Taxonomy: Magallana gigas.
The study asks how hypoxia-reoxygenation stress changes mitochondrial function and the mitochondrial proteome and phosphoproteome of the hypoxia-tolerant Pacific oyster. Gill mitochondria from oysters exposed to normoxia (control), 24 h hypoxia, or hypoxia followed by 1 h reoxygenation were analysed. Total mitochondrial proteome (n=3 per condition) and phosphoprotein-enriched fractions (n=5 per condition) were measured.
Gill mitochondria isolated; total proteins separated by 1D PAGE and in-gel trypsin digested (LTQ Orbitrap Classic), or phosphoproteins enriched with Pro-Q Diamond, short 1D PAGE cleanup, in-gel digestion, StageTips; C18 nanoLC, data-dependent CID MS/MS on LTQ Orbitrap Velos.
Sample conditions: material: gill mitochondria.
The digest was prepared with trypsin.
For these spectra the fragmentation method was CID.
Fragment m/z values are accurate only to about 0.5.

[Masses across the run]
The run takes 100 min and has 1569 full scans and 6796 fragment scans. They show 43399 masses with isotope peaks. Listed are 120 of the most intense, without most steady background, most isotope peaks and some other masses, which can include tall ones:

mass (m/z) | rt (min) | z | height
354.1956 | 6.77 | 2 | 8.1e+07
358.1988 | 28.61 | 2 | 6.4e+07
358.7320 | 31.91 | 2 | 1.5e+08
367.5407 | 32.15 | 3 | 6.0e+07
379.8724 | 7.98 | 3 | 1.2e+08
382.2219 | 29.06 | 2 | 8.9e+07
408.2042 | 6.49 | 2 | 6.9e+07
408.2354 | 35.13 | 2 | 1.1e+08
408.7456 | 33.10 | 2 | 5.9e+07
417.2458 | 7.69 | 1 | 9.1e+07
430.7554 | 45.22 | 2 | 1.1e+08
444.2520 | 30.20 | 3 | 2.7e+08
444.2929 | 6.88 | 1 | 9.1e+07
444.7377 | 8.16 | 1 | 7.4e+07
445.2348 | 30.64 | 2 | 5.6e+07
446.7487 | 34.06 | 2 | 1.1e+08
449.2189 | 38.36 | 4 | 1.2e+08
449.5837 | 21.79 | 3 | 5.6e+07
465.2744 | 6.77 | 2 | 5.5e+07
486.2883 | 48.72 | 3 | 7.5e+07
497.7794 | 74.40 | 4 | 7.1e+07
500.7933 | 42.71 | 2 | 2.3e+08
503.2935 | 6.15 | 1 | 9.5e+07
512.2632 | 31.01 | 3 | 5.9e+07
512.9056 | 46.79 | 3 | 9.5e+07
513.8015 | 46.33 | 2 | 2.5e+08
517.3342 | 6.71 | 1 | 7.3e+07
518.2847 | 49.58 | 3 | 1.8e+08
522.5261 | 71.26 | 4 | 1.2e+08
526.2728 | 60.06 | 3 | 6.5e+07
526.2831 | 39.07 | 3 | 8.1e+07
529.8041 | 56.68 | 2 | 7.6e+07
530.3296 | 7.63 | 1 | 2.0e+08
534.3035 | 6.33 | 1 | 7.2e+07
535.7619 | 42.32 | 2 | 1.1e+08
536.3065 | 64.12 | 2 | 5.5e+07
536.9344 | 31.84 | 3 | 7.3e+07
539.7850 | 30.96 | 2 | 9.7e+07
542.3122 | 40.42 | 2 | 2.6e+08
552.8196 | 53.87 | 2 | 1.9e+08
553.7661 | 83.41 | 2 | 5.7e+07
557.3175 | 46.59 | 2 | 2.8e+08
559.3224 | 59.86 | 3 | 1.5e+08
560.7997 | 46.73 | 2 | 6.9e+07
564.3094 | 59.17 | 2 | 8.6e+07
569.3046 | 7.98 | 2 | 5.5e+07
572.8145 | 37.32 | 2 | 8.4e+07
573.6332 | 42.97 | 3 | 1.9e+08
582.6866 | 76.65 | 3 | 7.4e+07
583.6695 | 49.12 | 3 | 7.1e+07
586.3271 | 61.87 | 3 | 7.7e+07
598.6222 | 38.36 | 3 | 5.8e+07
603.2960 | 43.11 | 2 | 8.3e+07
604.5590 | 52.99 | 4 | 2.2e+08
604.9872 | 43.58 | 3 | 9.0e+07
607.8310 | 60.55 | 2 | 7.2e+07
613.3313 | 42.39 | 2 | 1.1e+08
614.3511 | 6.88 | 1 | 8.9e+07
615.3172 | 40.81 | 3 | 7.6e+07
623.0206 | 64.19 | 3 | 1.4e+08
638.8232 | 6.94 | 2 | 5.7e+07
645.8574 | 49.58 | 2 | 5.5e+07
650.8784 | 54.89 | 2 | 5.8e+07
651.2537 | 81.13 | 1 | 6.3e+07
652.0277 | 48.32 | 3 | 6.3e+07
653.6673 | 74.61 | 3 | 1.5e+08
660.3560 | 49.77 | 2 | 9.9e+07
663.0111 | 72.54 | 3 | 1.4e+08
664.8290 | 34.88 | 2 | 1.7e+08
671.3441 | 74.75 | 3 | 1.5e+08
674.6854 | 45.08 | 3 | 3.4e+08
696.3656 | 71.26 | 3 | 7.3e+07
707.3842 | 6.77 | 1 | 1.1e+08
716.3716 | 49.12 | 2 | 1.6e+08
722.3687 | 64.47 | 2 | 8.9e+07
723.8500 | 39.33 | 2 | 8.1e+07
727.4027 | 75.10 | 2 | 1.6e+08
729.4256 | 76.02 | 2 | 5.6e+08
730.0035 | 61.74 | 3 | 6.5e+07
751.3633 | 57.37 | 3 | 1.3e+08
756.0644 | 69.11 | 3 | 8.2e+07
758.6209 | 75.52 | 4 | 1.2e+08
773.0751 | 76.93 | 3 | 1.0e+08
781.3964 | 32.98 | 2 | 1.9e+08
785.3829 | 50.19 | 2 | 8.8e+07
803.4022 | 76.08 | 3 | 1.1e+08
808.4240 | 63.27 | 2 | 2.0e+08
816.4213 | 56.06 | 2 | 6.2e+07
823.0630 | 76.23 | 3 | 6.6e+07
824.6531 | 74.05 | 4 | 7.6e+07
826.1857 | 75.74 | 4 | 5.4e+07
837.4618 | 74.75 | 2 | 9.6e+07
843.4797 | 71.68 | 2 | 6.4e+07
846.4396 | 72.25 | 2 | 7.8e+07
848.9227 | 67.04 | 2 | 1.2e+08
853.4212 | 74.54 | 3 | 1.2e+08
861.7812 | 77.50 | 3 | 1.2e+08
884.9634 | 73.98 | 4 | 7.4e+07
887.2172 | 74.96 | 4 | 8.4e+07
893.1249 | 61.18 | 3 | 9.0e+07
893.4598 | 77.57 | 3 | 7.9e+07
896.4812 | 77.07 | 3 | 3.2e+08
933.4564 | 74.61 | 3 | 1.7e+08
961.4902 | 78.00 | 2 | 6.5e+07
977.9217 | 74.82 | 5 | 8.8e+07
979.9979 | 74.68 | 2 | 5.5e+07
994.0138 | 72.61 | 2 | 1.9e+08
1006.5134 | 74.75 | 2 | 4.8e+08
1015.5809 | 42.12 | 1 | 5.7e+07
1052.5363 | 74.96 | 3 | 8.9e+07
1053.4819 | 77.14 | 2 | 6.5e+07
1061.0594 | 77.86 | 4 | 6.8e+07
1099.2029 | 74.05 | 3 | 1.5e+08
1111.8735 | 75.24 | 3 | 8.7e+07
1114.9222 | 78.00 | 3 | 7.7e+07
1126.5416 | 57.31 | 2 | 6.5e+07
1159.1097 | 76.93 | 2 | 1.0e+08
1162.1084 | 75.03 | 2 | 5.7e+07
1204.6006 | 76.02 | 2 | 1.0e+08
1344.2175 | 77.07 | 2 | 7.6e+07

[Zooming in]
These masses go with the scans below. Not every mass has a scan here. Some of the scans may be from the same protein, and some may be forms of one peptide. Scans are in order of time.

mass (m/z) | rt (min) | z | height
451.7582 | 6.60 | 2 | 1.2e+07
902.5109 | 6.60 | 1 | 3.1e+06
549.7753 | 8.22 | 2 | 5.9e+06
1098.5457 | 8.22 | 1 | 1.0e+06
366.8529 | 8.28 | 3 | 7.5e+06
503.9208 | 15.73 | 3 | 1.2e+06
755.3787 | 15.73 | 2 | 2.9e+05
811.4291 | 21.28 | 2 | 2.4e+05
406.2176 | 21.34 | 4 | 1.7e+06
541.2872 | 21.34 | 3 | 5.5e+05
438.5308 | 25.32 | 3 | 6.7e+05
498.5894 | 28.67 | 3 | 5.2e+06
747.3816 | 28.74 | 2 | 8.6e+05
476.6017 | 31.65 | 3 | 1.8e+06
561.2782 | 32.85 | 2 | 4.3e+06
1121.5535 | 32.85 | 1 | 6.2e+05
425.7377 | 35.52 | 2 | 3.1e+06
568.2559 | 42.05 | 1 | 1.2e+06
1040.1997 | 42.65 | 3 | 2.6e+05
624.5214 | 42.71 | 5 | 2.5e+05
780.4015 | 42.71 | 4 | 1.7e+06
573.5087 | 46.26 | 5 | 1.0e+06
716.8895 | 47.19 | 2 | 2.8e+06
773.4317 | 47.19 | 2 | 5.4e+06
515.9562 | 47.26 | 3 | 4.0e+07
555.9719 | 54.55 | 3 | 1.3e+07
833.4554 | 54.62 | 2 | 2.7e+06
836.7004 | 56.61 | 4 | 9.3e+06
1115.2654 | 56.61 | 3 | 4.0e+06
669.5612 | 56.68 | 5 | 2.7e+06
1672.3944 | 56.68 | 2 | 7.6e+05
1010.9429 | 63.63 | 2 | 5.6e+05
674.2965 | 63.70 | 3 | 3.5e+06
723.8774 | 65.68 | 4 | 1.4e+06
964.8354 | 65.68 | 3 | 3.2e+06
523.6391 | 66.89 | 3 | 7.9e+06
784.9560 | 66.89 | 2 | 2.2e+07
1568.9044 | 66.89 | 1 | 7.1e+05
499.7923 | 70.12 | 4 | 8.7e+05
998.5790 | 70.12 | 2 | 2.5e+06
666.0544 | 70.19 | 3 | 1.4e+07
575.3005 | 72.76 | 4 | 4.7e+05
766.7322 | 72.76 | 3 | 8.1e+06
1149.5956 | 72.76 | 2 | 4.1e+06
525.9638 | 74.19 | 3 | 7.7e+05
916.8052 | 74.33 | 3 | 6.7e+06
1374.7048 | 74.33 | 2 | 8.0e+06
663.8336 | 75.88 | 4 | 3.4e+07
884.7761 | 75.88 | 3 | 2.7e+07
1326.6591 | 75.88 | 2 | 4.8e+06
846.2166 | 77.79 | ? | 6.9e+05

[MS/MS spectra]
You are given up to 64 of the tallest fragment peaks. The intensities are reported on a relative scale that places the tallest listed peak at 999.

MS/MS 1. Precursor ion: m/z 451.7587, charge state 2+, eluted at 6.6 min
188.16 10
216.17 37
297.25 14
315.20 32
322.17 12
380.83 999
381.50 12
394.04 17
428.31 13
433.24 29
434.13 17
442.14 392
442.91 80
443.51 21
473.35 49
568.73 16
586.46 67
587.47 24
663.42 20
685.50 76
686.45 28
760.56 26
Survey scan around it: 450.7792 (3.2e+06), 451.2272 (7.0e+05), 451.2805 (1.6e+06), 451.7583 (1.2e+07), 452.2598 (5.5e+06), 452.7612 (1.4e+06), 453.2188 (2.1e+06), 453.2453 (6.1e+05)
Match: AAPPPQPPK, 0.85
From: Acetyltransferase component of pyruvate dehydrogenase complex (A0A8W8MV80, Magallana gigas)
Explained peaks: y7++ at 380.83, y7+ at 760.56

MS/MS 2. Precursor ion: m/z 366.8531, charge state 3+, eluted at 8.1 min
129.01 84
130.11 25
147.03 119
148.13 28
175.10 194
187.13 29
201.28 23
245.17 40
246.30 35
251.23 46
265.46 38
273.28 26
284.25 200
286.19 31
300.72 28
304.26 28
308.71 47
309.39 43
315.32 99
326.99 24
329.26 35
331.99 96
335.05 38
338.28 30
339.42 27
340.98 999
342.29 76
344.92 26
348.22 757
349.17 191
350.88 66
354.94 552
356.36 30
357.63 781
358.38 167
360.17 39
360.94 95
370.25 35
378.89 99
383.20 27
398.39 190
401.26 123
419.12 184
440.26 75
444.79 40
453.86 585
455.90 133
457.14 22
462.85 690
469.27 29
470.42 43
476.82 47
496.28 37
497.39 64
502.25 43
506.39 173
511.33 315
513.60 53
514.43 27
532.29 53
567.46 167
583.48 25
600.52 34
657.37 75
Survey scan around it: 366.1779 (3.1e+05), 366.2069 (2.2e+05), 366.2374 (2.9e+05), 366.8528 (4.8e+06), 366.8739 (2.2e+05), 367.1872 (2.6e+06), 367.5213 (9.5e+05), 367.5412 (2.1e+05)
Match: SSEDLPSHVK, 0.99
From: Acetyltransferase component of pyruvate dehydrogenase complex (A0A8W8MV80, Magallana gigas)
Explained peaks: y1-H2O+ at 129.01, y1+ or a2+ at 147.03, b2+ at 175.10, y5++ at 284.25, b3+ at 304.26, b6++ at 315.32, y6++ at 340.98, prec-H2O+++ at 360.94, y3+ at 383.20, y7++ at 398.39, b4-H2O+ at 401.26, b4+ at 419.12, y8++ at 462.85, y9++ at 506.39, b5+ at 532.29, y5+ at 567.46

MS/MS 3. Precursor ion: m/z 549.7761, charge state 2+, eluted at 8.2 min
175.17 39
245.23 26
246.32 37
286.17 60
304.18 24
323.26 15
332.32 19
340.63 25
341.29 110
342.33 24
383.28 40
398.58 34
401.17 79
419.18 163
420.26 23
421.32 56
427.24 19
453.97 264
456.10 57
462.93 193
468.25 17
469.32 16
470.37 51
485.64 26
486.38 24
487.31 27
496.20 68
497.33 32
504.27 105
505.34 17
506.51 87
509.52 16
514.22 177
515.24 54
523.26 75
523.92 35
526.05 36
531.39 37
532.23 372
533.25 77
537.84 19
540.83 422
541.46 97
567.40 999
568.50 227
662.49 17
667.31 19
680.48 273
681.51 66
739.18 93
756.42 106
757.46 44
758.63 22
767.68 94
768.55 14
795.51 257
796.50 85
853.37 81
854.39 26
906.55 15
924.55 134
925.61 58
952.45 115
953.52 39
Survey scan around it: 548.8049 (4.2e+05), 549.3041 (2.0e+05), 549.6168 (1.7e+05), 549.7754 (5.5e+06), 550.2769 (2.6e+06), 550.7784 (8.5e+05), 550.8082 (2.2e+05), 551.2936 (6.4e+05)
The same neutral mass as scan 2, at another charge and at about the same time. Shared peaks include that scan's b2+, b3+, b4+, b5+, y3+, y5+, y8++ and y9++.
Match: SSEDLPSHVK, 0.99
From: Acetyltransferase component of pyruvate dehydrogenase complex (A0A8W8MV80, Magallana gigas)
Explained peaks: b2+ at 175.17, y2+ at 246.32, b3-H2O+ at 286.17, b3+ at 304.18, y3+ at 383.28, b4-H2O+ at 401.17, b4+ at 419.18, b4+ 13C at 420.26, y8-H2O++ at 453.97, y8++ at 462.93, y4+ at 470.37, a5+ at 504.27, y9++ at 506.51, b5-H2O+ at 514.22, b5-H2O+ 13C at 515.24, b5+ at 532.23, b5+ 13C at 533.25, prec-H2O++ at 540.83, y5+ at 567.40, y5+ 13C at 568.50, y6-H2O+ at 662.49, y6+ at 680.48, y6+ 13C at 681.51, y7+ at 795.51, y7+ 13C at 796.50, b8+ at 853.37, b8+ 13C at 854.39, y8-H2O+ at 906.55, y8+ at 924.55, y8+ 13C at 925.61, b9+ at 952.45, b9+ 13C at 953.52

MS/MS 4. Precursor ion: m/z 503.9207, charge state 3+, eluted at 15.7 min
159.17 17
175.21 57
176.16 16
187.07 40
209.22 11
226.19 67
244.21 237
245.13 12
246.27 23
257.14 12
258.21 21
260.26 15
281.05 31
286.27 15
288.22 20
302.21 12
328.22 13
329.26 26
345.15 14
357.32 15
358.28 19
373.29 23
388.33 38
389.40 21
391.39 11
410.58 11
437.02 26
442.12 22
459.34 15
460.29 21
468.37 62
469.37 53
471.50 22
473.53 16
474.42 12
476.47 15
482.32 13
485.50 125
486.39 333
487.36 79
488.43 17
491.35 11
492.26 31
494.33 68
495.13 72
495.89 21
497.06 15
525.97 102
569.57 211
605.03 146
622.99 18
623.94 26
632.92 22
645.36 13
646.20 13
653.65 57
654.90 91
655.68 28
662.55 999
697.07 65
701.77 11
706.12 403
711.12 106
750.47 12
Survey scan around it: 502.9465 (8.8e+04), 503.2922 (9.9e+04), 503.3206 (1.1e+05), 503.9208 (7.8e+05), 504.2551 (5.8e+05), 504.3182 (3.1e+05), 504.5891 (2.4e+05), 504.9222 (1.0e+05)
Match: VSDASGKIEM(ox)TEVK, 0.99
From: Actin-modulator (CGI_10002689, K1PE57, Magallana gigas)
Explained peaks: b2+ at 187.07, y2+ at 246.27, b4+ at 373.29, b5+ at 460.29, y9++ at 525.97, y10++ at 569.57, y11++ at 605.03, b12++ at 632.92, y12++ at 662.55, y13++ at 706.12

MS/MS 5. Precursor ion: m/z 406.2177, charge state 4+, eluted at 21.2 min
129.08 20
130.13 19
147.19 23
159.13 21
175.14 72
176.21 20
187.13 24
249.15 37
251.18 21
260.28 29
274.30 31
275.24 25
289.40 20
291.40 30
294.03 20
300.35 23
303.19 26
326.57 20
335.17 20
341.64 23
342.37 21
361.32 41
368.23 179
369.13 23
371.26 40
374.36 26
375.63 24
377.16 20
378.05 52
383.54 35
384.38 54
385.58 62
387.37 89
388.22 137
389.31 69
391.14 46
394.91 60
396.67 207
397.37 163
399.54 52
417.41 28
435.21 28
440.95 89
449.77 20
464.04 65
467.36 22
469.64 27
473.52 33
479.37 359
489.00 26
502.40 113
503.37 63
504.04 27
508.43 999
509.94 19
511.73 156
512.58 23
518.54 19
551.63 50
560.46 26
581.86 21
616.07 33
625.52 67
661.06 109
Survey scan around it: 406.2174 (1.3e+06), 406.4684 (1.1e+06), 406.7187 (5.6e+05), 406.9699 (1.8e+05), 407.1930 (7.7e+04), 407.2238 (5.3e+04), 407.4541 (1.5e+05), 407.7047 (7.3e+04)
Match: VSDASGKIEMTEVKK, 0.99
From: Actin-modulator (CGI_10002689, K1PE57, Magallana gigas)
Explained peaks: y1+ at 147.19, a2+ at 159.13, b2+ at 187.13, y6++ at 368.23, y3+ at 374.36, y10+++ at 388.22, y12+++ at 440.95, y13+++ at 479.37, y14-H2O+++ at 502.40, y14+++ at 508.43, y12++ at 661.06

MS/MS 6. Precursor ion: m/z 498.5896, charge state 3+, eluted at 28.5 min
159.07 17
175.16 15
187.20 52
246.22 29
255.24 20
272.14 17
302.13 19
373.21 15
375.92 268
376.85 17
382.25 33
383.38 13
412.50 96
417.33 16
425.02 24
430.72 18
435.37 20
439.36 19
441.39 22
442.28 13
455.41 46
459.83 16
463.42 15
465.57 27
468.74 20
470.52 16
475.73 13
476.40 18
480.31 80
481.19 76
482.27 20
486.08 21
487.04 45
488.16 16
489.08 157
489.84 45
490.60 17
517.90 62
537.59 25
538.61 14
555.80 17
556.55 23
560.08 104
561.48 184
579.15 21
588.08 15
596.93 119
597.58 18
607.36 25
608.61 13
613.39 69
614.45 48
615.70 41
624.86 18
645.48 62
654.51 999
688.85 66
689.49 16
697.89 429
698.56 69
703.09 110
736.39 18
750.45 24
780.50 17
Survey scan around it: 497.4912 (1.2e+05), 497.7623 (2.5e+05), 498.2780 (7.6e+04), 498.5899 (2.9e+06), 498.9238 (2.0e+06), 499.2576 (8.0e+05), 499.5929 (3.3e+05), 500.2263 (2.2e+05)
Compared with scan 4, this peptide measures about 15.99 Da lighter. The peaks in common include that scan's b2+ and y2+. Moved by the same mass, divided by the ion's charge: that scan's y9++ to 517.90, y10++ to 561.48, y11++ to 596.93, y12++ to 654.51, y13++ to 697.89.
Match: VSDASGKIEMTEVK, 0.99
From: Actin-modulator (CGI_10002689, K1PE57, Magallana gigas)
Explained peaks: b2+ at 187.20, y2+ at 246.22, y8-H2O++ at 480.31, y8++ or a6+ at 489.08, y9++ at 517.90, b11++ at 560.08, y10++ at 561.48, y11++ at 596.93, y5+ at 607.36, b7+ at 645.48, y12++ at 654.51, y13++ at 697.89

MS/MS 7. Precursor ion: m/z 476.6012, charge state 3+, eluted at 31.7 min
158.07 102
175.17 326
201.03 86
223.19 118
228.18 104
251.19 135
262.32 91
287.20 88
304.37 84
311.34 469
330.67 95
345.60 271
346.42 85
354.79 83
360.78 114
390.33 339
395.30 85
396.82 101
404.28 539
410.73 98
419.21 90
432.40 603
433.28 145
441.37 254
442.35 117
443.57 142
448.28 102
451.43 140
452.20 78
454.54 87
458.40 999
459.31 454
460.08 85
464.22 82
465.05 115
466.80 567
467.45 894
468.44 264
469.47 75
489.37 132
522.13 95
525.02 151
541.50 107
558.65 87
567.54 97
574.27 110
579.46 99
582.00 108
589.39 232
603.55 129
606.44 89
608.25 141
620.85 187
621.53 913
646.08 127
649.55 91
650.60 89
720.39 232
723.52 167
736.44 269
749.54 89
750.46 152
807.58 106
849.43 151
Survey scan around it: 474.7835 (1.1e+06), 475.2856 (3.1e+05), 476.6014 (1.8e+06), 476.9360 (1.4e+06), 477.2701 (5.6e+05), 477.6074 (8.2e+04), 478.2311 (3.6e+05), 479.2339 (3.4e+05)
Match: HITVKEVPFTEK, 0.99
From: Actin-modulator (CGI_10002689, K1PE57, Magallana gigas)
Explained peaks: a2+ at 223.19, b2+ at 251.19, y5++ at 311.34, b6++ at 354.79, y6++ at 360.78, b7++ at 404.28, y8++ at 489.37, b5+ at 579.46, y10++ at 589.39, y5+ at 621.53, y11++ at 646.08, y6+ at 720.39, b7+ at 807.58, y7+ at 849.43

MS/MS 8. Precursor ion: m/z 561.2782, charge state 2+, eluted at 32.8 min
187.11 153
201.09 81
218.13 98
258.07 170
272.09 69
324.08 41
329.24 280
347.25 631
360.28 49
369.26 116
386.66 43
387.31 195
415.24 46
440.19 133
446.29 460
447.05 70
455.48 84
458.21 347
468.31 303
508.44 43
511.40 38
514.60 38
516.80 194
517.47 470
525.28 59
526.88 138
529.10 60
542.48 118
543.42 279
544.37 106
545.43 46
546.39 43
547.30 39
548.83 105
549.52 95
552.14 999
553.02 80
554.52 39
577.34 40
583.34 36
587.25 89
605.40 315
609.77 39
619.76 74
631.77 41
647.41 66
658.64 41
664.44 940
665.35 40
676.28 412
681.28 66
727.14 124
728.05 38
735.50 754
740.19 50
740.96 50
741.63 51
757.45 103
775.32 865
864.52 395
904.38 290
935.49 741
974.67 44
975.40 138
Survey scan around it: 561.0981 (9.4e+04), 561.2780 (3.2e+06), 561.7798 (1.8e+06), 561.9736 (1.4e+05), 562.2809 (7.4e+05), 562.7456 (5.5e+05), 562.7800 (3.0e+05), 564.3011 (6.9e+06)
Match: GEAEAFAVEAK, 0.99
From: Band 7 domain-containing protein (A0A8W8L6N7, Magallana gigas)
Explained peaks: b2+ at 187.11, y2-NH3+ at 201.09, y2+ at 218.13, b3+ at 258.07, y3-H2O+ at 329.24, y3+ at 347.25, b4-H2O+ at 369.26, b4+ at 387.31, b5-H2O+ at 440.19, y4+ at 446.29, b5+ at 458.21, y9++ at 468.31, y5+ at 517.47, prec-H2O++ at 552.14, a6+ at 577.34, b6-H2O+ at 587.25, b6+ at 605.40, y6-NH3+ at 647.41, y6+ at 664.44, y6+ 13C at 665.35, b7+ at 676.28, y7+ at 735.50, b8-H2O+ at 757.45, b8+ at 775.32, y8+ at 864.52, b9+ at 904.38, y9+ at 935.49, b10+ at 975.40

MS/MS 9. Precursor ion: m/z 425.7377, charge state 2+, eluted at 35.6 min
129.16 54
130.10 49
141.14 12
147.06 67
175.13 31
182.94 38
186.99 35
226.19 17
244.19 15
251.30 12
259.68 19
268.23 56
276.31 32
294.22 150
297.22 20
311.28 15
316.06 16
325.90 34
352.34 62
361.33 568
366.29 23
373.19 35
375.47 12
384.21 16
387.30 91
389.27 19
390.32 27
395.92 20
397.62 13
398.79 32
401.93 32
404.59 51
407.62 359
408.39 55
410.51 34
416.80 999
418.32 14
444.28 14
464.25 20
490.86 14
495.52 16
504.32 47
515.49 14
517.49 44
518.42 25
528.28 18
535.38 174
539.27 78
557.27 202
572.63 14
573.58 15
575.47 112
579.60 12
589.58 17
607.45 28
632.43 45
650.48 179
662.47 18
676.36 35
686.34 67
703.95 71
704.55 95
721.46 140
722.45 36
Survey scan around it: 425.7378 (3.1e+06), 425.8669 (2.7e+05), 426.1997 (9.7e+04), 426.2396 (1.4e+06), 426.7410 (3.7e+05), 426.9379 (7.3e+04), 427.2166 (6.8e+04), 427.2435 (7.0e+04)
Match: (ac)-SADKLFK, 0.95
From: Cytosolic non-specific dipeptidase (CGI_10023407, K1RJ70, Magallana gigas)
Explained peaks: y1-H2O+ at 129.16, y1+ at 147.06, y4++ at 268.23, y2+ at 294.22, y6++ at 361.33, y3-NH3+ at 390.32, y3+ at 407.62, prec-H2O++ at 416.80, y4+ at 535.38, b5-H2O+ at 539.27, b5+ at 557.27, y5-H2O+ at 632.43, y5+ at 650.48, a6+ at 676.36, b6-H2O+ at 686.34, b6+ or y6-NH3+ at 704.55, y6+ at 721.46, y6+ 13C at 722.45

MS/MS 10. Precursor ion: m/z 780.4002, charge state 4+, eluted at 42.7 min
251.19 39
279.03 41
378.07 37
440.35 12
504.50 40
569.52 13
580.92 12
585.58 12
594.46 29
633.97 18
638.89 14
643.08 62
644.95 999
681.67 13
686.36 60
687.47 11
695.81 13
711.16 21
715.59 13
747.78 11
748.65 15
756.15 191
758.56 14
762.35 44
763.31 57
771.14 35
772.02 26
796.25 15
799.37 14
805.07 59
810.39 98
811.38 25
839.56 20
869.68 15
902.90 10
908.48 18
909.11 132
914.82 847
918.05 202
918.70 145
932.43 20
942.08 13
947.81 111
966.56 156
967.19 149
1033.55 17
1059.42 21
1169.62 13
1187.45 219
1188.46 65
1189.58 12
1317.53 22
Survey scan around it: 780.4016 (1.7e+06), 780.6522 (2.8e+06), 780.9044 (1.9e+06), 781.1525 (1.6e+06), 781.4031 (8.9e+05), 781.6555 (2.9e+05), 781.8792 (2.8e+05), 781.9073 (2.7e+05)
Match: DYVPKPEDDQPPGGLPEASKPAPTPPPPPK, 0.90
From: Acetyltransferase component of pyruvate dehydrogenase complex (A0A8W8MV80, Magallana gigas)
Explained peaks: a2+ at 251.19, b2+ at 279.03, b3+ at 378.07, y15+++ at 504.50, b10++ at 594.46, y20+++ at 644.95, y15++ at 756.15, b15++ at 805.07, b17-H2O++ or y19-H2O++ at 909.11, y27+++ at 914.82, b17++ or y19++ at 918.05, y28+++ at 947.81, y20++ at 966.56, b9+ at 1059.42, b10+ at 1187.45, b10+ 13C at 1188.46

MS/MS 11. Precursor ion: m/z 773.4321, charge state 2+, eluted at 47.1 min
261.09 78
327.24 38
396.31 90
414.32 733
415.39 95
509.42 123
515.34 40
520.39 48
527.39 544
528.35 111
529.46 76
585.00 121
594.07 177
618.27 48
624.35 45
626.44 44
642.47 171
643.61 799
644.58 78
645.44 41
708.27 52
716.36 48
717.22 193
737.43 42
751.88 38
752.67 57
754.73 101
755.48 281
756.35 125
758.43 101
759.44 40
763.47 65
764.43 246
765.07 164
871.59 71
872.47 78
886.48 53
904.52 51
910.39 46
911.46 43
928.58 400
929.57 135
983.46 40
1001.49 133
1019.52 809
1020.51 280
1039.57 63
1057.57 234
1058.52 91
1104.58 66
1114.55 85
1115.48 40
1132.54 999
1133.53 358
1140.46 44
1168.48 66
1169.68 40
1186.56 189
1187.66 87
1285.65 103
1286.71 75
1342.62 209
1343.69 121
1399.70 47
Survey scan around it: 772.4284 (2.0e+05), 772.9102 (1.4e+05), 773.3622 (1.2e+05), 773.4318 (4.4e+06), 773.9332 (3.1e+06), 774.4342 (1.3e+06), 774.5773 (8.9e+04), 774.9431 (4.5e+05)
Match: IFVEEGTKDIPIGK, 0.99
From: Acetyltransferase component of pyruvate dehydrogenase complex (A0A8W8MV80, Magallana gigas)
Explained peaks: b2+ at 261.09, y4-H2O+ at 396.31, y4+ at 414.32, y4+ 13C at 415.39, y5-H2O+ at 509.42, y5+ at 527.39, y5+ 13C at 528.35, y11-H2O++ at 585.00, y11++ at 594.07, b5+ at 618.27, y6-H2O+ at 624.35, y6+ at 642.47, y12++ at 643.61, y13++ at 717.22, b7-H2O+ at 758.43, b7-H2O+ 13C at 759.44, prec-H2O++ at 764.43, y8+ at 871.59, b8-H2O+ at 886.48, b8+ at 904.52, y9+ at 928.58, y9+ 13C at 929.57, b9-H2O+ at 1001.49, b9+ at 1019.52, b9+ 13C at 1020.51, y10-H2O+ at 1039.57, y10+ at 1057.57, y10+ 13C at 1058.52, a10+ at 1104.58, b10-H2O+ at 1114.55, b10+ at 1132.54, b10+ 13C at 1133.53, y11+ at 1186.56, y11+ 13C at 1187.66, y12+ at 1285.65, y12+ 13C at 1286.71, b12+ at 1342.62, b12+ 13C at 1343.69, b13+ at 1399.70

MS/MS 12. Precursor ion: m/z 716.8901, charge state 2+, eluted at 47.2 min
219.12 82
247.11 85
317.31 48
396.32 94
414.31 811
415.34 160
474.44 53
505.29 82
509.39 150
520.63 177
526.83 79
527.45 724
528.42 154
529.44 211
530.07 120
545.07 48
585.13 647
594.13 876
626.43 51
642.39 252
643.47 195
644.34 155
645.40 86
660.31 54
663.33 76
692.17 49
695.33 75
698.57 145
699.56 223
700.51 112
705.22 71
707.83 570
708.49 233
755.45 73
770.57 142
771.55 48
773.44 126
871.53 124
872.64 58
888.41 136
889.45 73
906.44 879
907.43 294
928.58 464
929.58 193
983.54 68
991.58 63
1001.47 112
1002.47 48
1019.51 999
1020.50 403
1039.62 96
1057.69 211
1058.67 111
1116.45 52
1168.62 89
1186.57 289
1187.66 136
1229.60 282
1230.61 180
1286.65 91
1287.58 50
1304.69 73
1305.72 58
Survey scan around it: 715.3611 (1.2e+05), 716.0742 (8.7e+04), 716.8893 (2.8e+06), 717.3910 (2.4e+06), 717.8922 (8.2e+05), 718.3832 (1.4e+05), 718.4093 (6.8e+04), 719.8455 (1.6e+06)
Against scan 11, this peptide measures about 113.08 Da lighter. The two peak together, so the shorter may have broken off the longer in the ion source. Recurring here: scan 11's y4+, y5+, y6+, y8+, y9+, y10+, y11+ and y11++. Moved by the same mass: scan 11's b5+ to 505.29 (b4+ here), b9+ to 906.44 (b8+ here), b10+ to 1019.51 (b9+ here), b12+ to 1229.60 (b11+ here), b13+ to 1286.65 (b12+ here).
Match: FVEEGTKDIPIGK, 0.99
From: Acetyltransferase component of pyruvate dehydrogenase complex (A0A8W8MV80, Magallana gigas)
Explained peaks: a2+ at 219.12, b2+ at 247.11, y3+ at 317.31, y4-H2O+ or b7++ at 396.32, y4+ at 414.31, y4+ 13C at 415.34, b4+ at 505.29, y5-H2O+ at 509.39, y5+ at 527.45, y5+ 13C at 528.42, y10++ at 529.44, y11++ at 594.13, y6+ at 642.39, b6+ at 663.33, prec-H2O++ at 707.83, y7+ at 770.57, y7+ 13C at 771.55, b7-H2O+ at 773.44, y8+ at 871.53, y8+ 13C at 872.64, b8-H2O+ at 888.41, b8+ at 906.44, b8+ 13C at 907.43, y9+ at 928.58, y9+ 13C at 929.58, a9+ at 991.58, b9-H2O+ at 1001.47, b9+ at 1019.51, b9+ 13C at 1020.50, y10-H2O+ at 1039.62, y10+ at 1057.69, y10+ 13C at 1058.67, b10+ at 1116.45, y11-H2O+ at 1168.62, y11+ at 1186.57, y11+ 13C at 1187.66, b11+ at 1229.60, b11+ 13C at 1230.61, b12+ at 1286.65, b12+ 13C at 1287.58

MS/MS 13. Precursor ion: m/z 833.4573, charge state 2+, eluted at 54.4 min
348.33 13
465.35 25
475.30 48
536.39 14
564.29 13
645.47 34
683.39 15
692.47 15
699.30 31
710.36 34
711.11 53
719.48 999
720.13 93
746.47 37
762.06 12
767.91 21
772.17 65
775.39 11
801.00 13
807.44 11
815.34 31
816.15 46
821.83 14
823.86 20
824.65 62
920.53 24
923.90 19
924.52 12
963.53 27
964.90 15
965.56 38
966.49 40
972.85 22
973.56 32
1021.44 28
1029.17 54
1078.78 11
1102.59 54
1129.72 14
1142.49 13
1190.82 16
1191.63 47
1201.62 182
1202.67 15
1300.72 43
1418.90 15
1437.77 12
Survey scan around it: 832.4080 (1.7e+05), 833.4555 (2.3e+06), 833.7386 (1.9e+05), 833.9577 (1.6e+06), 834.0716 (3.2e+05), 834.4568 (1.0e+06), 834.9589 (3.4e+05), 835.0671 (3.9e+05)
Match: MPHVVENLTGINITK, 0.99
From: Band 7 domain-containing protein (A0A8W8L6N7, Magallana gigas)
Explained peaks: b4+ at 465.35, y4+ at 475.30, b5+ at 564.29, y6+ at 645.47, y13++ at 719.48, y7+ at 746.47, y14++ at 767.91, prec-H2O++ at 824.65, b8+ at 920.53, y9+ at 973.56, b9+ at 1021.44, y10+ at 1102.59, b11+ at 1191.63, y11+ at 1201.62, y11+ 13C at 1202.67, y12+ at 1300.72

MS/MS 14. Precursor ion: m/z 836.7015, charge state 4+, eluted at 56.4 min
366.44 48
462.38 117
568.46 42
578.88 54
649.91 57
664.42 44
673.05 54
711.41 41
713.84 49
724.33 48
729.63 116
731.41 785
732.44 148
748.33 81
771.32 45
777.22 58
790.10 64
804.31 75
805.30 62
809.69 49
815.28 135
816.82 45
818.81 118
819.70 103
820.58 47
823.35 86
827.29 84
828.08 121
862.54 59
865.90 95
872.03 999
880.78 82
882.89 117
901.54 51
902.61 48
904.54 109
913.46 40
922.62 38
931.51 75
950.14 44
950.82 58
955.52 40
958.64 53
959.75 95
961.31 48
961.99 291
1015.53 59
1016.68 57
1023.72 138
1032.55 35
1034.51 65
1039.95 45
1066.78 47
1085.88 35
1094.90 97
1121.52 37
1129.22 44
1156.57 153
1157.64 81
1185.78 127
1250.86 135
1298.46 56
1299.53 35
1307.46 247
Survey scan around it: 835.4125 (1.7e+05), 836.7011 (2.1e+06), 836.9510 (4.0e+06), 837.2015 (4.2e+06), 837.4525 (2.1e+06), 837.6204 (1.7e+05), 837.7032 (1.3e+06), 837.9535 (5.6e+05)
Match: AATPPPPPTTPQPPAPVAASAQPVSGGGIPATPFAK, 0.90
From: Acetyltransferase component of pyruvate dehydrogenase complex (A0A8W8MV80, Magallana gigas)
Explained peaks: y7++ at 366.44, y4+ at 462.38, y14++ at 649.91, b8+ at 729.63, y7+ at 731.41, y7+ 13C at 732.44, b19++ at 880.78, y9+ at 901.54, y20-H2O++ at 904.54, b10+ at 931.51, y10+ at 958.64, b21++ at 959.75, y21++ at 961.99, y11+ at 1015.53, b22++ at 1023.72, y24++ at 1094.90, b12+ at 1156.57, b12+ 13C at 1157.64, b28++ at 1250.86, b29++ at 1307.46

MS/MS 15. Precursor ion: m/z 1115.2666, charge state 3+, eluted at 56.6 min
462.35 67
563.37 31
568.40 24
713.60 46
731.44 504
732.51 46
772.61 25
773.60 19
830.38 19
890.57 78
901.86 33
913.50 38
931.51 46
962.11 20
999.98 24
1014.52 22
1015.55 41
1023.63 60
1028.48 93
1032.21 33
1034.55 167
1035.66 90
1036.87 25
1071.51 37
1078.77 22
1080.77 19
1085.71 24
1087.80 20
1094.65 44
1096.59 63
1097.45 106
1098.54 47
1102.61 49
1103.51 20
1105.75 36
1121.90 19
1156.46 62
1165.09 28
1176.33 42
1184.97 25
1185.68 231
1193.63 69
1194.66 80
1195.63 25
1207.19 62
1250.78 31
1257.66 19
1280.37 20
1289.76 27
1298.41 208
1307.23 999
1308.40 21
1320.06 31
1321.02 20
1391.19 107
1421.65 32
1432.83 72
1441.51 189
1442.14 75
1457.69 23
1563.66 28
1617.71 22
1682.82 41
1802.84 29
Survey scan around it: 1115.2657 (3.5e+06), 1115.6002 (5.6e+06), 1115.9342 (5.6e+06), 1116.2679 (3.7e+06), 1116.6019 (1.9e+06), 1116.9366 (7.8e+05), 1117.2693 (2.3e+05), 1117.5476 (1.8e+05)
Same neutral mass as scan 14, at another charge and at about the same time. Shared peaks include that scan's b10+, b22++, b28++, b29++, y4+, y7+, y11+ and y24++.
Match: AATPPPPPTTPQPPAPVAASAQPVSGGGIPATPFAK, 0.90
From: Acetyltransferase component of pyruvate dehydrogenase complex (A0A8W8MV80, Magallana gigas)
Explained peaks: y4+ at 462.35, y5+ at 563.37, y7+ at 731.44, y7+ 13C at 732.51, b9+ at 830.38, b10+ at 931.51, b22-H2O++ at 1014.52, y11+ at 1015.55, b22++ at 1023.63, b11+ at 1028.48, y24++ at 1094.65, y12+ at 1102.61, y12+ 13C at 1103.51, b25++ at 1165.09, b26++ at 1193.63, y26++ at 1207.19, b28++ at 1250.78, b29-H2O++ at 1298.41, b29++ at 1307.23, b31++ at 1391.19, b15+ at 1421.65, b32-H2O++ at 1432.83, b32++ at 1441.51, b17+ at 1617.71

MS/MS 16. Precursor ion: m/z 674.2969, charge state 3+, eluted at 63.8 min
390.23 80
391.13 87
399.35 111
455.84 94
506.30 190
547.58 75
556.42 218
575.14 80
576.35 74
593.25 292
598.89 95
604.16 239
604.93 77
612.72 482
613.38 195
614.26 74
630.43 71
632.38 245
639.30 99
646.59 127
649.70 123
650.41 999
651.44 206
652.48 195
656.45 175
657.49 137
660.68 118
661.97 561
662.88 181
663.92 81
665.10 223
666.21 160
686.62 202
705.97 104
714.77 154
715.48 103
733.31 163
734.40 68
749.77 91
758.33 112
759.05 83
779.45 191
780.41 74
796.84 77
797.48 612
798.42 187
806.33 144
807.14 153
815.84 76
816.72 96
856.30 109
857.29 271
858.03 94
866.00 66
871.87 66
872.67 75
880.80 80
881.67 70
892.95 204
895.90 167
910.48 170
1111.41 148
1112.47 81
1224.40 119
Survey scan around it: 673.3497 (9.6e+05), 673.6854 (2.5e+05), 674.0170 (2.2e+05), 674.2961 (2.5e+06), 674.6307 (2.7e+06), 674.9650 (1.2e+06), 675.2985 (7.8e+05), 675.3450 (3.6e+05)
Match: YDWKDSNMALFGSDTDR, 0.99
From: Actin-modulator (CGI_10002689, K1PE57, Magallana gigas)
Explained peaks: y3+ at 391.13, y7++ at 399.35, y8++ at 455.84, y4+ at 506.30, b9++ at 556.42, y5+ or b4+ at 593.25, b10++ at 612.72, y6-H2O+ at 632.38, y6+ at 650.41, y6+ 13C at 651.44, b11++ at 686.62, b12-H2O++ or y13-H2O++ at 705.97, y13++ or b12++ at 714.77, b13++ at 758.33, y7+ at 797.48, y7+ 13C at 798.42, b14-H2O++ at 807.14, b14++ at 815.84, y15++ at 871.87, y8+ at 910.48, b9+ at 1111.41, b10+ at 1224.40

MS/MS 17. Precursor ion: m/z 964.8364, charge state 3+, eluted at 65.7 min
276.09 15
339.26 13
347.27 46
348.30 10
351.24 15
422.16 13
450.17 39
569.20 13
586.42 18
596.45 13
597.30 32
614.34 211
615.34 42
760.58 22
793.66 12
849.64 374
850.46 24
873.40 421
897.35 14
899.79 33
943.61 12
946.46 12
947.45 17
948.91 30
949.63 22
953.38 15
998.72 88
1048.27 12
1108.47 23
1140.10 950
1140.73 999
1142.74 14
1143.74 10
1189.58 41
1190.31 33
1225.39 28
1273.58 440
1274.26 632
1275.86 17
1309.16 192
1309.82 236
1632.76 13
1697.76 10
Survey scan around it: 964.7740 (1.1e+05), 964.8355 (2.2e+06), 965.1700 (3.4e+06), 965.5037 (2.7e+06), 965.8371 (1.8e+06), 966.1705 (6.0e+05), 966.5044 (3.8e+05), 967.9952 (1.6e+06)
Match: FQAPAVPSVVVTPGAEYTDIELTGM(ox)RK, 0.90
From: Acetyltransferase component of pyruvate dehydrogenase complex (A0A8W8MV80, Magallana gigas)
Explained peaks: b3+ at 347.27, y3+ at 450.17, b6-NH3+ at 597.30, b6+ at 614.34, b6+ 13C at 615.34, y21+++ at 760.58, y25+++ at 873.40, y16++ at 899.79, y17++ at 948.91, y18++ at 998.72, y21++ at 1140.10, y22++ at 1189.58, y23++ at 1225.39, y24++ at 1273.58, y25++ at 1309.16

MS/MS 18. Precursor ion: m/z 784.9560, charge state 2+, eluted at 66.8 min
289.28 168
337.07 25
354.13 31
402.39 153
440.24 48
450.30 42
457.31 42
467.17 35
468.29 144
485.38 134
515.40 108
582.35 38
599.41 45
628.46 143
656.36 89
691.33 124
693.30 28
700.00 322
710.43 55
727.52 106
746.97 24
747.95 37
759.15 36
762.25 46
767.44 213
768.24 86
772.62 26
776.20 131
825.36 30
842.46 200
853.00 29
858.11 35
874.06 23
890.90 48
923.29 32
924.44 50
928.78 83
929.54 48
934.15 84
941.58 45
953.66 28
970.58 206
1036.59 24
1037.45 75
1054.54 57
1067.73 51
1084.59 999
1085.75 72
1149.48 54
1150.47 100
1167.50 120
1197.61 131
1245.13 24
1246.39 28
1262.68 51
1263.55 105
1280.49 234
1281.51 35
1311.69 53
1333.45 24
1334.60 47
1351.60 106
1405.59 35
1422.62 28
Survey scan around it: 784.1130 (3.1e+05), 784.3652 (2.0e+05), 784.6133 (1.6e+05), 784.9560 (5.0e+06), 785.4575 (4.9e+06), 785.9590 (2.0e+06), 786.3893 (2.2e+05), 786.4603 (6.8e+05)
Match: GLSNINQDVLLLAAK, 0.99
From: Acetyltransferase component of pyruvate dehydrogenase complex (A0A8W8MV80, Magallana gigas)
Explained peaks: y3+ at 289.28, b4-H2O+ at 354.13, y4+ at 402.39, a5+ at 457.31, b5-H2O+ at 467.17, b5-NH3+ at 468.29, b5+ at 485.38, y5+ at 515.40, b6-NH3+ at 582.35, y6+ at 628.46, y12++ at 656.36, y13++ at 700.00, y7+ at 727.52, prec-H2O++ at 776.20, b8-NH3+ at 825.36, y8+ or b8+ at 842.46, b9-NH3+ at 924.44, b9+ at 941.58, y9-NH3+ at 953.66, y9+ at 970.58, b10-H2O+ at 1036.59, b10-NH3+ at 1037.45, b10+ at 1054.54, y10-NH3+ at 1067.73, y10+ at 1084.59, y10+ 13C at 1085.75, b11+ at 1167.50, y11+ at 1197.61, b12-H2O+ at 1262.68, b12+ at 1280.49, b12+ 13C at 1281.51, y12+ at 1311.69, b13-NH3+ at 1334.60, b13+ at 1351.60, b14+ at 1422.62

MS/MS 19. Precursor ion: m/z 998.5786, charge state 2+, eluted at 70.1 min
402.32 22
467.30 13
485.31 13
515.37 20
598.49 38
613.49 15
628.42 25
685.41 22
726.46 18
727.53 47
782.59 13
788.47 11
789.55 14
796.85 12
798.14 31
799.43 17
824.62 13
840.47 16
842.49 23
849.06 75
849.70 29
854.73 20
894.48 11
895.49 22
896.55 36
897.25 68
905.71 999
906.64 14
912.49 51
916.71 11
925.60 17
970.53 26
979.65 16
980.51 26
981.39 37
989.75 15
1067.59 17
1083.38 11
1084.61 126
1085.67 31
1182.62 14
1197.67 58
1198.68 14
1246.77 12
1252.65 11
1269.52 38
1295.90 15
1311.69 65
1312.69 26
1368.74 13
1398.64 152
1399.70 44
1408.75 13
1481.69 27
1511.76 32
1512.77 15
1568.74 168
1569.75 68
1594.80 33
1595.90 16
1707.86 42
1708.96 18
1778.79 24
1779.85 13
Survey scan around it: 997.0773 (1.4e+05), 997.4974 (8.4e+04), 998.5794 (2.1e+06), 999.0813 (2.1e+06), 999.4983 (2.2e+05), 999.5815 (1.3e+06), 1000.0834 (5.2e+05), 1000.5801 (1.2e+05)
Relative to scan 18, this peptide measures about 427.25 Da heavier. Shared peaks include that scan's y4+, y5+, y6+, y7+, y9+, y10+, y11+ and y12+. Moved by the same mass: that scan's b5+ to 912.49 (b9+ here), b10+ to 1481.69 (b14+ here), b11+ to 1594.80 (b15+ here), b12+ to 1707.86 (b16+ here), b13+ to 1778.79 (b17+ here).
Match: ADIKGLSNINQDVLLLAAK, 0.99
From: Acetyltransferase component of pyruvate dehydrogenase complex (A0A8W8MV80, Magallana gigas)
Explained peaks: y4+ at 402.32, y5+ at 515.37, y6+ at 628.42, b7+ at 685.41, y7+ at 727.53, y8+ at 842.49, y16++ at 849.06, b9-H2O+ at 894.48, b9-NH3+ at 895.49, y17-H2O++ at 896.55, y17++ at 905.71, b9+ at 912.49, y9+ at 970.53, y10+ at 1084.61, y10+ 13C at 1085.67, y11+ at 1197.67, y11+ 13C at 1198.68, b12+ at 1269.52, y12+ at 1311.69, y12+ 13C at 1312.69, y13+ at 1398.64, y13+ 13C at 1399.70, b14+ at 1481.69, y14+ at 1511.76, y14+ 13C at 1512.77, y15+ at 1568.74, y15+ 13C at 1569.75, b15+ at 1594.80, b15+ 13C at 1595.90, b16+ at 1707.86, b16+ 13C at 1708.96, b17+ at 1778.79, b17+ 13C at 1779.85

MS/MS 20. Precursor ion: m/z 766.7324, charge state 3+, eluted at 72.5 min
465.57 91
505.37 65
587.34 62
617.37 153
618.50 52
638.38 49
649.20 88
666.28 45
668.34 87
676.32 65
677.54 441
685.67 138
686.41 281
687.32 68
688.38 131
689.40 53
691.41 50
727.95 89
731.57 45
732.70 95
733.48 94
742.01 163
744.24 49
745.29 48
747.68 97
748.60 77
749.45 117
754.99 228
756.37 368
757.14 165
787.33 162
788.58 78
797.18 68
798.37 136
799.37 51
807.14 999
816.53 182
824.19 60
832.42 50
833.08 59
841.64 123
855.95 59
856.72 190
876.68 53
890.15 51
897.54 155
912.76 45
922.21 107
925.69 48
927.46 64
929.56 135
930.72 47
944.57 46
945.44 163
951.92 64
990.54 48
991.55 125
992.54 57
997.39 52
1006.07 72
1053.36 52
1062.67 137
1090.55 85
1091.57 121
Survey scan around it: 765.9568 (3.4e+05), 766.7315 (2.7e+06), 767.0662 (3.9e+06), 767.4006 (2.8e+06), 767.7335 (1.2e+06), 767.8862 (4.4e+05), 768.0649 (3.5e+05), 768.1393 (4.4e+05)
Match: GVDLAMVTGTGPNGVIQADDVLR, 0.99
From: Acetyltransferase component of pyruvate dehydrogenase complex (A0A8W8MV80, Magallana gigas)
Explained peaks: b6+ at 587.34, y5+ at 617.37, y5+ 13C at 618.50, y12++ at 649.20, b7-H2O+ at 668.34, y13++ at 677.54, b15++ at 685.67, b7+ at 686.41, b7+ 13C at 687.32, y6+ at 688.38, y6+ 13C at 689.40, y14++ at 727.95, b16++ at 742.01, y15++ at 756.37, b8+ at 787.33, y16++ at 807.14, y7+ at 816.53, b18++ at 841.64, y17++ at 856.72, y18++ at 922.21, b10-H2O+ at 927.46, y8+ at 929.56, y8+ 13C at 930.72, b10+ at 945.44, b22++ or y21-H2O++ at 1062.67

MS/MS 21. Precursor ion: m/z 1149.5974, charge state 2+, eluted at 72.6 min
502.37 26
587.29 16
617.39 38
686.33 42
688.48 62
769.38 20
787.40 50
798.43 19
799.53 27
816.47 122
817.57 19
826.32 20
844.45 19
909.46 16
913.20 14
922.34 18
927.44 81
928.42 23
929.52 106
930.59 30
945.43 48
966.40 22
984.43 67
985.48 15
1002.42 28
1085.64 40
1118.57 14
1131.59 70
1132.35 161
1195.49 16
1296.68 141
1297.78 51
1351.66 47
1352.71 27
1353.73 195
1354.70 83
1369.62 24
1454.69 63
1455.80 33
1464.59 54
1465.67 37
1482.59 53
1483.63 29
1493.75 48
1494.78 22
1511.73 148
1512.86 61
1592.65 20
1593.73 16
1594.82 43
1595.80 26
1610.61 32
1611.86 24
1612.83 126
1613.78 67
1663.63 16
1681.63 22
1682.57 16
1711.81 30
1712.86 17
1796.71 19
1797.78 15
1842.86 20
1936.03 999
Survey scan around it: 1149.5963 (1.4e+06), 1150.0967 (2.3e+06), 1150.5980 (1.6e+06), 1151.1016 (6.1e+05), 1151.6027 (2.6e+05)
Same neutral mass as scan 20, at another charge and at about the same time. Recurring here: that scan's b6+, b7+, b8+, b10+, y5+, y6+ and y8+.
Match: GVDLAMVTGTGPNGVIQADDVLR, 0.99
From: Acetyltransferase component of pyruvate dehydrogenase complex (A0A8W8MV80, Magallana gigas)
Explained peaks: y4+ at 502.37, b6+ at 587.29, y5+ at 617.39, b7+ at 686.33, y6+ at 688.48, b8-H2O+ at 769.38, b8+ at 787.40, y7-H2O+ at 798.43, y7-NH3+ at 799.53, y7+ or a9+ at 816.47, b9-H2O+ at 826.32, b9+ at 844.45, b10-H2O+ at 927.44, y8+ at 929.52, y8+ 13C at 930.59, b10+ at 945.43, b11-H2O+ at 984.43, b11+ at 1002.42, y10+ at 1085.64, y12+ at 1296.68, y12+ 13C at 1297.78, b15-H2O+ at 1351.66, y13+ at 1353.73, y13+ 13C at 1354.70, b15+ at 1369.62, y15-H2O+ at 1493.75, y15+ at 1511.73, y15+ 13C at 1512.86, y16-H2O+ at 1594.82, y16+ at 1612.83, y16+ 13C at 1613.78, y17+ at 1711.81, y17+ 13C at 1712.86, y18+ at 1842.86

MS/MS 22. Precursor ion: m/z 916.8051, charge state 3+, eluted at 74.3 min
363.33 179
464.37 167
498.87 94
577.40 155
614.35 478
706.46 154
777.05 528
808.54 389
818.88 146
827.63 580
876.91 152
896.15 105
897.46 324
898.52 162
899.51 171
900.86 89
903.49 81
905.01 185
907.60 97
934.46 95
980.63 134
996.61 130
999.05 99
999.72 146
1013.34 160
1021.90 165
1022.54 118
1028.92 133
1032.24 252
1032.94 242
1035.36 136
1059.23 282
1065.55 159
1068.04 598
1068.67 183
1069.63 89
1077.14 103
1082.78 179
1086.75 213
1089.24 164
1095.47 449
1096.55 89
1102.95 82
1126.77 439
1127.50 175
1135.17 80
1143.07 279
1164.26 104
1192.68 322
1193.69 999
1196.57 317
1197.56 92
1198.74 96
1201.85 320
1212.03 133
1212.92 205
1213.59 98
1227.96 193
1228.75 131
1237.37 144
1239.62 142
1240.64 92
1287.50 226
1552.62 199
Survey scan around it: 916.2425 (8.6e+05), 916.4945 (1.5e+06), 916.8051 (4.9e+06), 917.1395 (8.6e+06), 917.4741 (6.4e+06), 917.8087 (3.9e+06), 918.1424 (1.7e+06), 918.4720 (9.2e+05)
Against scan 17, the neutral mass is about 144.09 Da lighter. Recurring here: that scan's b6+. Shifted by that mass, divided by the ion's charge: scan 17's y16++ to 827.63 (y15++ here), y17++ to 876.91 (y16++ here), y21++ to 1068.04 (y20++ here), y24++ to 1201.85 (y23++ here), y25++ to 1237.37 (y24++ here).
Match: FQAPAVPSVVVTPGAEYTDIELTGMR, 0.99
From: Acetyltransferase component of pyruvate dehydrogenase complex (A0A8W8MV80, Magallana gigas)
Explained peaks: y3+ at 363.33, y4+ at 464.37, y5+ at 577.40, b6+ at 614.35, y6+ at 706.46, y14++ at 777.05, y15++ at 827.63, y16++ at 876.91, b9+ at 897.46, b9+ 13C at 898.52, y8+ at 934.46, b10+ at 996.61, b20++ at 1021.90, y9+ at 1035.36, y20++ at 1068.04, b21++ at 1086.75, b11+ at 1095.47, b11+ 13C at 1096.55, b22++ at 1143.07, y23-H2O++ at 1192.68, b23++ at 1193.69, b12+ at 1196.57, b12+ 13C at 1197.56, y10+ at 1198.74, y23++ at 1201.85, y24++ at 1237.37, b25++ at 1287.50, y14+ at 1552.62

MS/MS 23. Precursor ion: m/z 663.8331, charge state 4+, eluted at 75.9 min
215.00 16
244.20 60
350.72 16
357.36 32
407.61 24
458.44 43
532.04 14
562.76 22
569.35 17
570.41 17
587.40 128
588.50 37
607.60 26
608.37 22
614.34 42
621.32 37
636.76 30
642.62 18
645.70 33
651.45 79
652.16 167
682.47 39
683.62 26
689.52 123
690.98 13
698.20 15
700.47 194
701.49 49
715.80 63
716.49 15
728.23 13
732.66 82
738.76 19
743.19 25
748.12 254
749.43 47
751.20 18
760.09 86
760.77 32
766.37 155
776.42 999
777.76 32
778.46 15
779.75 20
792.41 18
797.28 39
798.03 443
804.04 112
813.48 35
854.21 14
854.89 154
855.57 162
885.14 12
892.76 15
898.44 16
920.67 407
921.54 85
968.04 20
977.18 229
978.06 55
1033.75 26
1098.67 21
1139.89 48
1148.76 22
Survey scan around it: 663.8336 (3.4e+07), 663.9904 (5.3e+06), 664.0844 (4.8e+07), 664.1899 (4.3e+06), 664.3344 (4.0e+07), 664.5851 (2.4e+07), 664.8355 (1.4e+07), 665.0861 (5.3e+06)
Match: KADAWKDYQDAAMVDMILETLPK, 0.99
From: Band 7 domain-containing protein (A0A8W8L6N7, Magallana gigas)
Explained peaks: y2+ at 244.20, y3+ at 357.36, y4+ at 458.44, y5+ at 587.40, y5+ 13C at 588.50, b18+++ at 689.52, y6+ or b6+ at 700.47, b19+++ at 732.66, b13++ at 748.12, b20+++ at 766.37, b21+++ at 804.04, y7+ at 813.48, b15++ at 854.89, b16++ at 920.67, y17++ or b17++ at 977.18, b18++ at 1033.75, b20++ at 1148.76

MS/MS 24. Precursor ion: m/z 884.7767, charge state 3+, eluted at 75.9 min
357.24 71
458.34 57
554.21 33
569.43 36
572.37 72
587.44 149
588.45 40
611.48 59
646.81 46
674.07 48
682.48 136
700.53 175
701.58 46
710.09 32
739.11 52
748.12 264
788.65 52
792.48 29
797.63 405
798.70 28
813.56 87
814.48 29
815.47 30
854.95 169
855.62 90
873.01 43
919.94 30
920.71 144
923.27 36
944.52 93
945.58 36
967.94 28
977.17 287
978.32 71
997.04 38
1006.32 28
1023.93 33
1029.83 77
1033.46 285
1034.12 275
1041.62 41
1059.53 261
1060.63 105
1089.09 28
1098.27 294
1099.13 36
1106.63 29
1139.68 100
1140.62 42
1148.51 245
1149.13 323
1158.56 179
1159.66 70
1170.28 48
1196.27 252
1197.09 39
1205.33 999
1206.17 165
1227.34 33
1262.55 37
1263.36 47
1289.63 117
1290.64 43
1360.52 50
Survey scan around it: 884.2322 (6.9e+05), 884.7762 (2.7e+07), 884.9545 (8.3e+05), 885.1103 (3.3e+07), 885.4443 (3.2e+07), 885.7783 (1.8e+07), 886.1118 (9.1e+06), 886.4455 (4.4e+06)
Same neutral mass as scan 23, in a different charge state and at about the same time. The peaks in common include scan 23's b15++, b16++, b18++, b20++, y3+, y4+, y5+ and y7+.
Match: KADAWKDYQDAAMVDMILETLPK, 0.99
From: Band 7 domain-containing protein (A0A8W8L6N7, Magallana gigas)
Explained peaks: y3+ at 357.24, y4+ at 458.34, y5-H2O+ at 569.43, b5+ at 572.37, y5+ at 587.44, y5+ 13C at 588.45, b10++ at 611.48, b11++ at 646.81, b12++ or y6-H2O+ at 682.48, y6+ or b6+ at 700.53, b13++ at 748.12, b14++ at 797.63, y7+ at 813.56, y7+ 13C at 814.48, b7+ at 815.47, b15++ at 854.95, b16++ at 920.71, y8+ at 944.52, y8+ 13C at 945.58, y17++ or b17++ at 977.17, b18++ at 1033.46, y9+ at 1059.53, y9+ 13C at 1060.63, b19++ at 1098.27, b9+ at 1106.63, b20-H2O++ at 1139.68, b20++ at 1148.51, y10+ at 1158.56, y10+ 13C at 1159.66, b21-H2O++ at 1196.27, b21++ at 1205.33, y21++ at 1227.34, y22++ at 1262.55, y11+ at 1289.63, y11+ 13C at 1290.64

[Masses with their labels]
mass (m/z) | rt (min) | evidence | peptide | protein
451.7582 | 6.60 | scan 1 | AAPPPQPPK | Acetyltransferase component of pyruvate dehydrogenase complex (A0A8W8MV80)
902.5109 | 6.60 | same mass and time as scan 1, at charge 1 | AAPPPQPPK | Acetyltransferase component of pyruvate dehydrogenase complex (A0A8W8MV80)
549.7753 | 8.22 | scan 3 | SSEDLPSHVK | Acetyltransferase component of pyruvate dehydrogenase complex (A0A8W8MV80)
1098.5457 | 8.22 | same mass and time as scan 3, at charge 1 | SSEDLPSHVK | Acetyltransferase component of pyruvate dehydrogenase complex (A0A8W8MV80)
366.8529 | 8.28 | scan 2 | SSEDLPSHVK | Acetyltransferase component of pyruvate dehydrogenase complex (A0A8W8MV80)
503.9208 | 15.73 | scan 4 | VSDASGKIEM(ox)TEVK | Actin-modulator (K1PE57)
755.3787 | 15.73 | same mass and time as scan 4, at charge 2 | VSDASGKIEM(ox)TEVK | Actin-modulator (K1PE57)
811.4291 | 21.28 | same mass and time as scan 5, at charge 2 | VSDASGKIEMTEVKK | Actin-modulator (K1PE57)
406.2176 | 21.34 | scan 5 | VSDASGKIEMTEVKK | Actin-modulator (K1PE57)
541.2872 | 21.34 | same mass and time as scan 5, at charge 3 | VSDASGKIEMTEVKK | Actin-modulator (K1PE57)
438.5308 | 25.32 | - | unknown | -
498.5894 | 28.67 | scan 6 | VSDASGKIEMTEVK | Actin-modulator (K1PE57)
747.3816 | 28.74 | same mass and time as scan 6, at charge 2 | VSDASGKIEMTEVK | Actin-modulator (K1PE57)
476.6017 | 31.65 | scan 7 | HITVKEVPFTEK | Actin-modulator (K1PE57)
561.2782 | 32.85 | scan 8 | GEAEAFAVEAK | Band 7 domain-containing protein (A0A8W8L6N7)
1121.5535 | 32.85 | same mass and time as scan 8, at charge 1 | GEAEAFAVEAK | Band 7 domain-containing protein (A0A8W8L6N7)
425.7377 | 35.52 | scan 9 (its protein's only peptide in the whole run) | (ac)-SADKLFK | Cytosolic non-specific dipeptidase (K1RJ70) (rests on one peptide)
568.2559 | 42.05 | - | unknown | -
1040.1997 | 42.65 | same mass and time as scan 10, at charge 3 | DYVPKPEDDQPPGGLPEASKPAPTPPPPPK | Acetyltransferase component of pyruvate dehydrogenase complex (A0A8W8MV80)
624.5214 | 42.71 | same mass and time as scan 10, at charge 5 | DYVPKPEDDQPPGGLPEASKPAPTPPPPPK | Acetyltransferase component of pyruvate dehydrogenase complex (A0A8W8MV80)
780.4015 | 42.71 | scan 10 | DYVPKPEDDQPPGGLPEASKPAPTPPPPPK | Acetyltransferase component of pyruvate dehydrogenase complex (A0A8W8MV80)
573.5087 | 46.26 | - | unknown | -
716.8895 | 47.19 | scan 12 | FVEEGTKDIPIGK | Acetyltransferase component of pyruvate dehydrogenase complex (A0A8W8MV80)
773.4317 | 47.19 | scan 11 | IFVEEGTKDIPIGK | Acetyltransferase component of pyruvate dehydrogenase complex (A0A8W8MV80)
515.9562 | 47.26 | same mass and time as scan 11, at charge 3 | IFVEEGTKDIPIGK | Acetyltransferase component of pyruvate dehydrogenase complex (A0A8W8MV80)
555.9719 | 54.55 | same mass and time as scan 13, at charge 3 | MPHVVENLTGINITK | Band 7 domain-containing protein (A0A8W8L6N7)
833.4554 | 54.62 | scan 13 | MPHVVENLTGINITK | Band 7 domain-containing protein (A0A8W8L6N7)
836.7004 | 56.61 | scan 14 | AATPPPPPTTPQPPAPVAASAQPVSGGGIPATPFAK | Acetyltransferase component of pyruvate dehydrogenase complex (A0A8W8MV80)
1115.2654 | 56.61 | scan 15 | AATPPPPPTTPQPPAPVAASAQPVSGGGIPATPFAK | Acetyltransferase component of pyruvate dehydrogenase complex (A0A8W8MV80)
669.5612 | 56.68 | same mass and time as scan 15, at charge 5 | AATPPPPPTTPQPPAPVAASAQPVSGGGIPATPFAK | Acetyltransferase component of pyruvate dehydrogenase complex (A0A8W8MV80)
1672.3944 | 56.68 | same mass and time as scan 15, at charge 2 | AATPPPPPTTPQPPAPVAASAQPVSGGGIPATPFAK | Acetyltransferase component of pyruvate dehydrogenase complex (A0A8W8MV80)
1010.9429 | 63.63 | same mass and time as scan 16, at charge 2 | YDWKDSNMALFGSDTDR | Actin-modulator (K1PE57)
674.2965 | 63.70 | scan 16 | YDWKDSNMALFGSDTDR | Actin-modulator (K1PE57)
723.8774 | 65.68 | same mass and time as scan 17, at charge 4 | FQAPAVPSVVVTPGAEYTDIELTGM(ox)RK | Acetyltransferase component of pyruvate dehydrogenase complex (A0A8W8MV80)
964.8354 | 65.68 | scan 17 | FQAPAVPSVVVTPGAEYTDIELTGM(ox)RK | Acetyltransferase component of pyruvate dehydrogenase complex (A0A8W8MV80)
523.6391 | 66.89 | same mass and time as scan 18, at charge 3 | GLSNINQDVLLLAAK | Acetyltransferase component of pyruvate dehydrogenase complex (A0A8W8MV80)
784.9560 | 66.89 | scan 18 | GLSNINQDVLLLAAK | Acetyltransferase component of pyruvate dehydrogenase complex (A0A8W8MV80)
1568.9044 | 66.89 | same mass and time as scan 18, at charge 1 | GLSNINQDVLLLAAK | Acetyltransferase component of pyruvate dehydrogenase complex (A0A8W8MV80)
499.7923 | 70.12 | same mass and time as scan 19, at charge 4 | ADIKGLSNINQDVLLLAAK | Acetyltransferase component of pyruvate dehydrogenase complex (A0A8W8MV80)
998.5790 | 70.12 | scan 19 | ADIKGLSNINQDVLLLAAK | Acetyltransferase component of pyruvate dehydrogenase complex (A0A8W8MV80)
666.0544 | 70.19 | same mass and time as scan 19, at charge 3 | ADIKGLSNINQDVLLLAAK | Acetyltransferase component of pyruvate dehydrogenase complex (A0A8W8MV80)
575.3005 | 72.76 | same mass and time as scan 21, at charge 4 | GVDLAMVTGTGPNGVIQADDVLR | Acetyltransferase component of pyruvate dehydrogenase complex (A0A8W8MV80)
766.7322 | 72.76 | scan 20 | GVDLAMVTGTGPNGVIQADDVLR | Acetyltransferase component of pyruvate dehydrogenase complex (A0A8W8MV80)
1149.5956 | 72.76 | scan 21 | GVDLAMVTGTGPNGVIQADDVLR | Acetyltransferase component of pyruvate dehydrogenase complex (A0A8W8MV80)
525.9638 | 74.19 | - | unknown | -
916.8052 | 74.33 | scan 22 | FQAPAVPSVVVTPGAEYTDIELTGMR | Acetyltransferase component of pyruvate dehydrogenase complex (A0A8W8MV80)
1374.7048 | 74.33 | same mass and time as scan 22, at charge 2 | FQAPAVPSVVVTPGAEYTDIELTGMR | Acetyltransferase component of pyruvate dehydrogenase complex (A0A8W8MV80)
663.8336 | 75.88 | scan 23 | KADAWKDYQDAAMVDMILETLPK | Band 7 domain-containing protein (A0A8W8L6N7)
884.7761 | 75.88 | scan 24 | KADAWKDYQDAAMVDMILETLPK | Band 7 domain-containing protein (A0A8W8L6N7)
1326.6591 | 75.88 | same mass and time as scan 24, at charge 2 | KADAWKDYQDAAMVDMILETLPK | Band 7 domain-containing protein (A0A8W8L6N7)
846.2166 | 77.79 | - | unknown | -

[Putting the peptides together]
- Scans 1, 2, 3, 10, 11, 12, 14, 15, 17, 18, 19, 20, 21 and 22: 11 peptides of Acetyltransferase component of pyruvate dehydrogenase complex (A0A8W8MV80, Magallana gigas). These scans cover residues 99-108, 163-176, 193-267, 274-323 and 423-441 of its 542 residues.
- Scans 4, 5, 6, 7 and 16: 4 peptides of Actin-modulator (CGI_10002689, K1PE57, Magallana gigas). These scans cover residues 10-26, 177-188 and 275-289 of its 330 residues.
- Scans 8, 13, 23 and 24: 3 peptides of Band 7 domain-containing protein (A0A8W8L6N7, Magallana gigas). These scans cover residues 330-340, 351-373 and 414-428 of its 436 residues.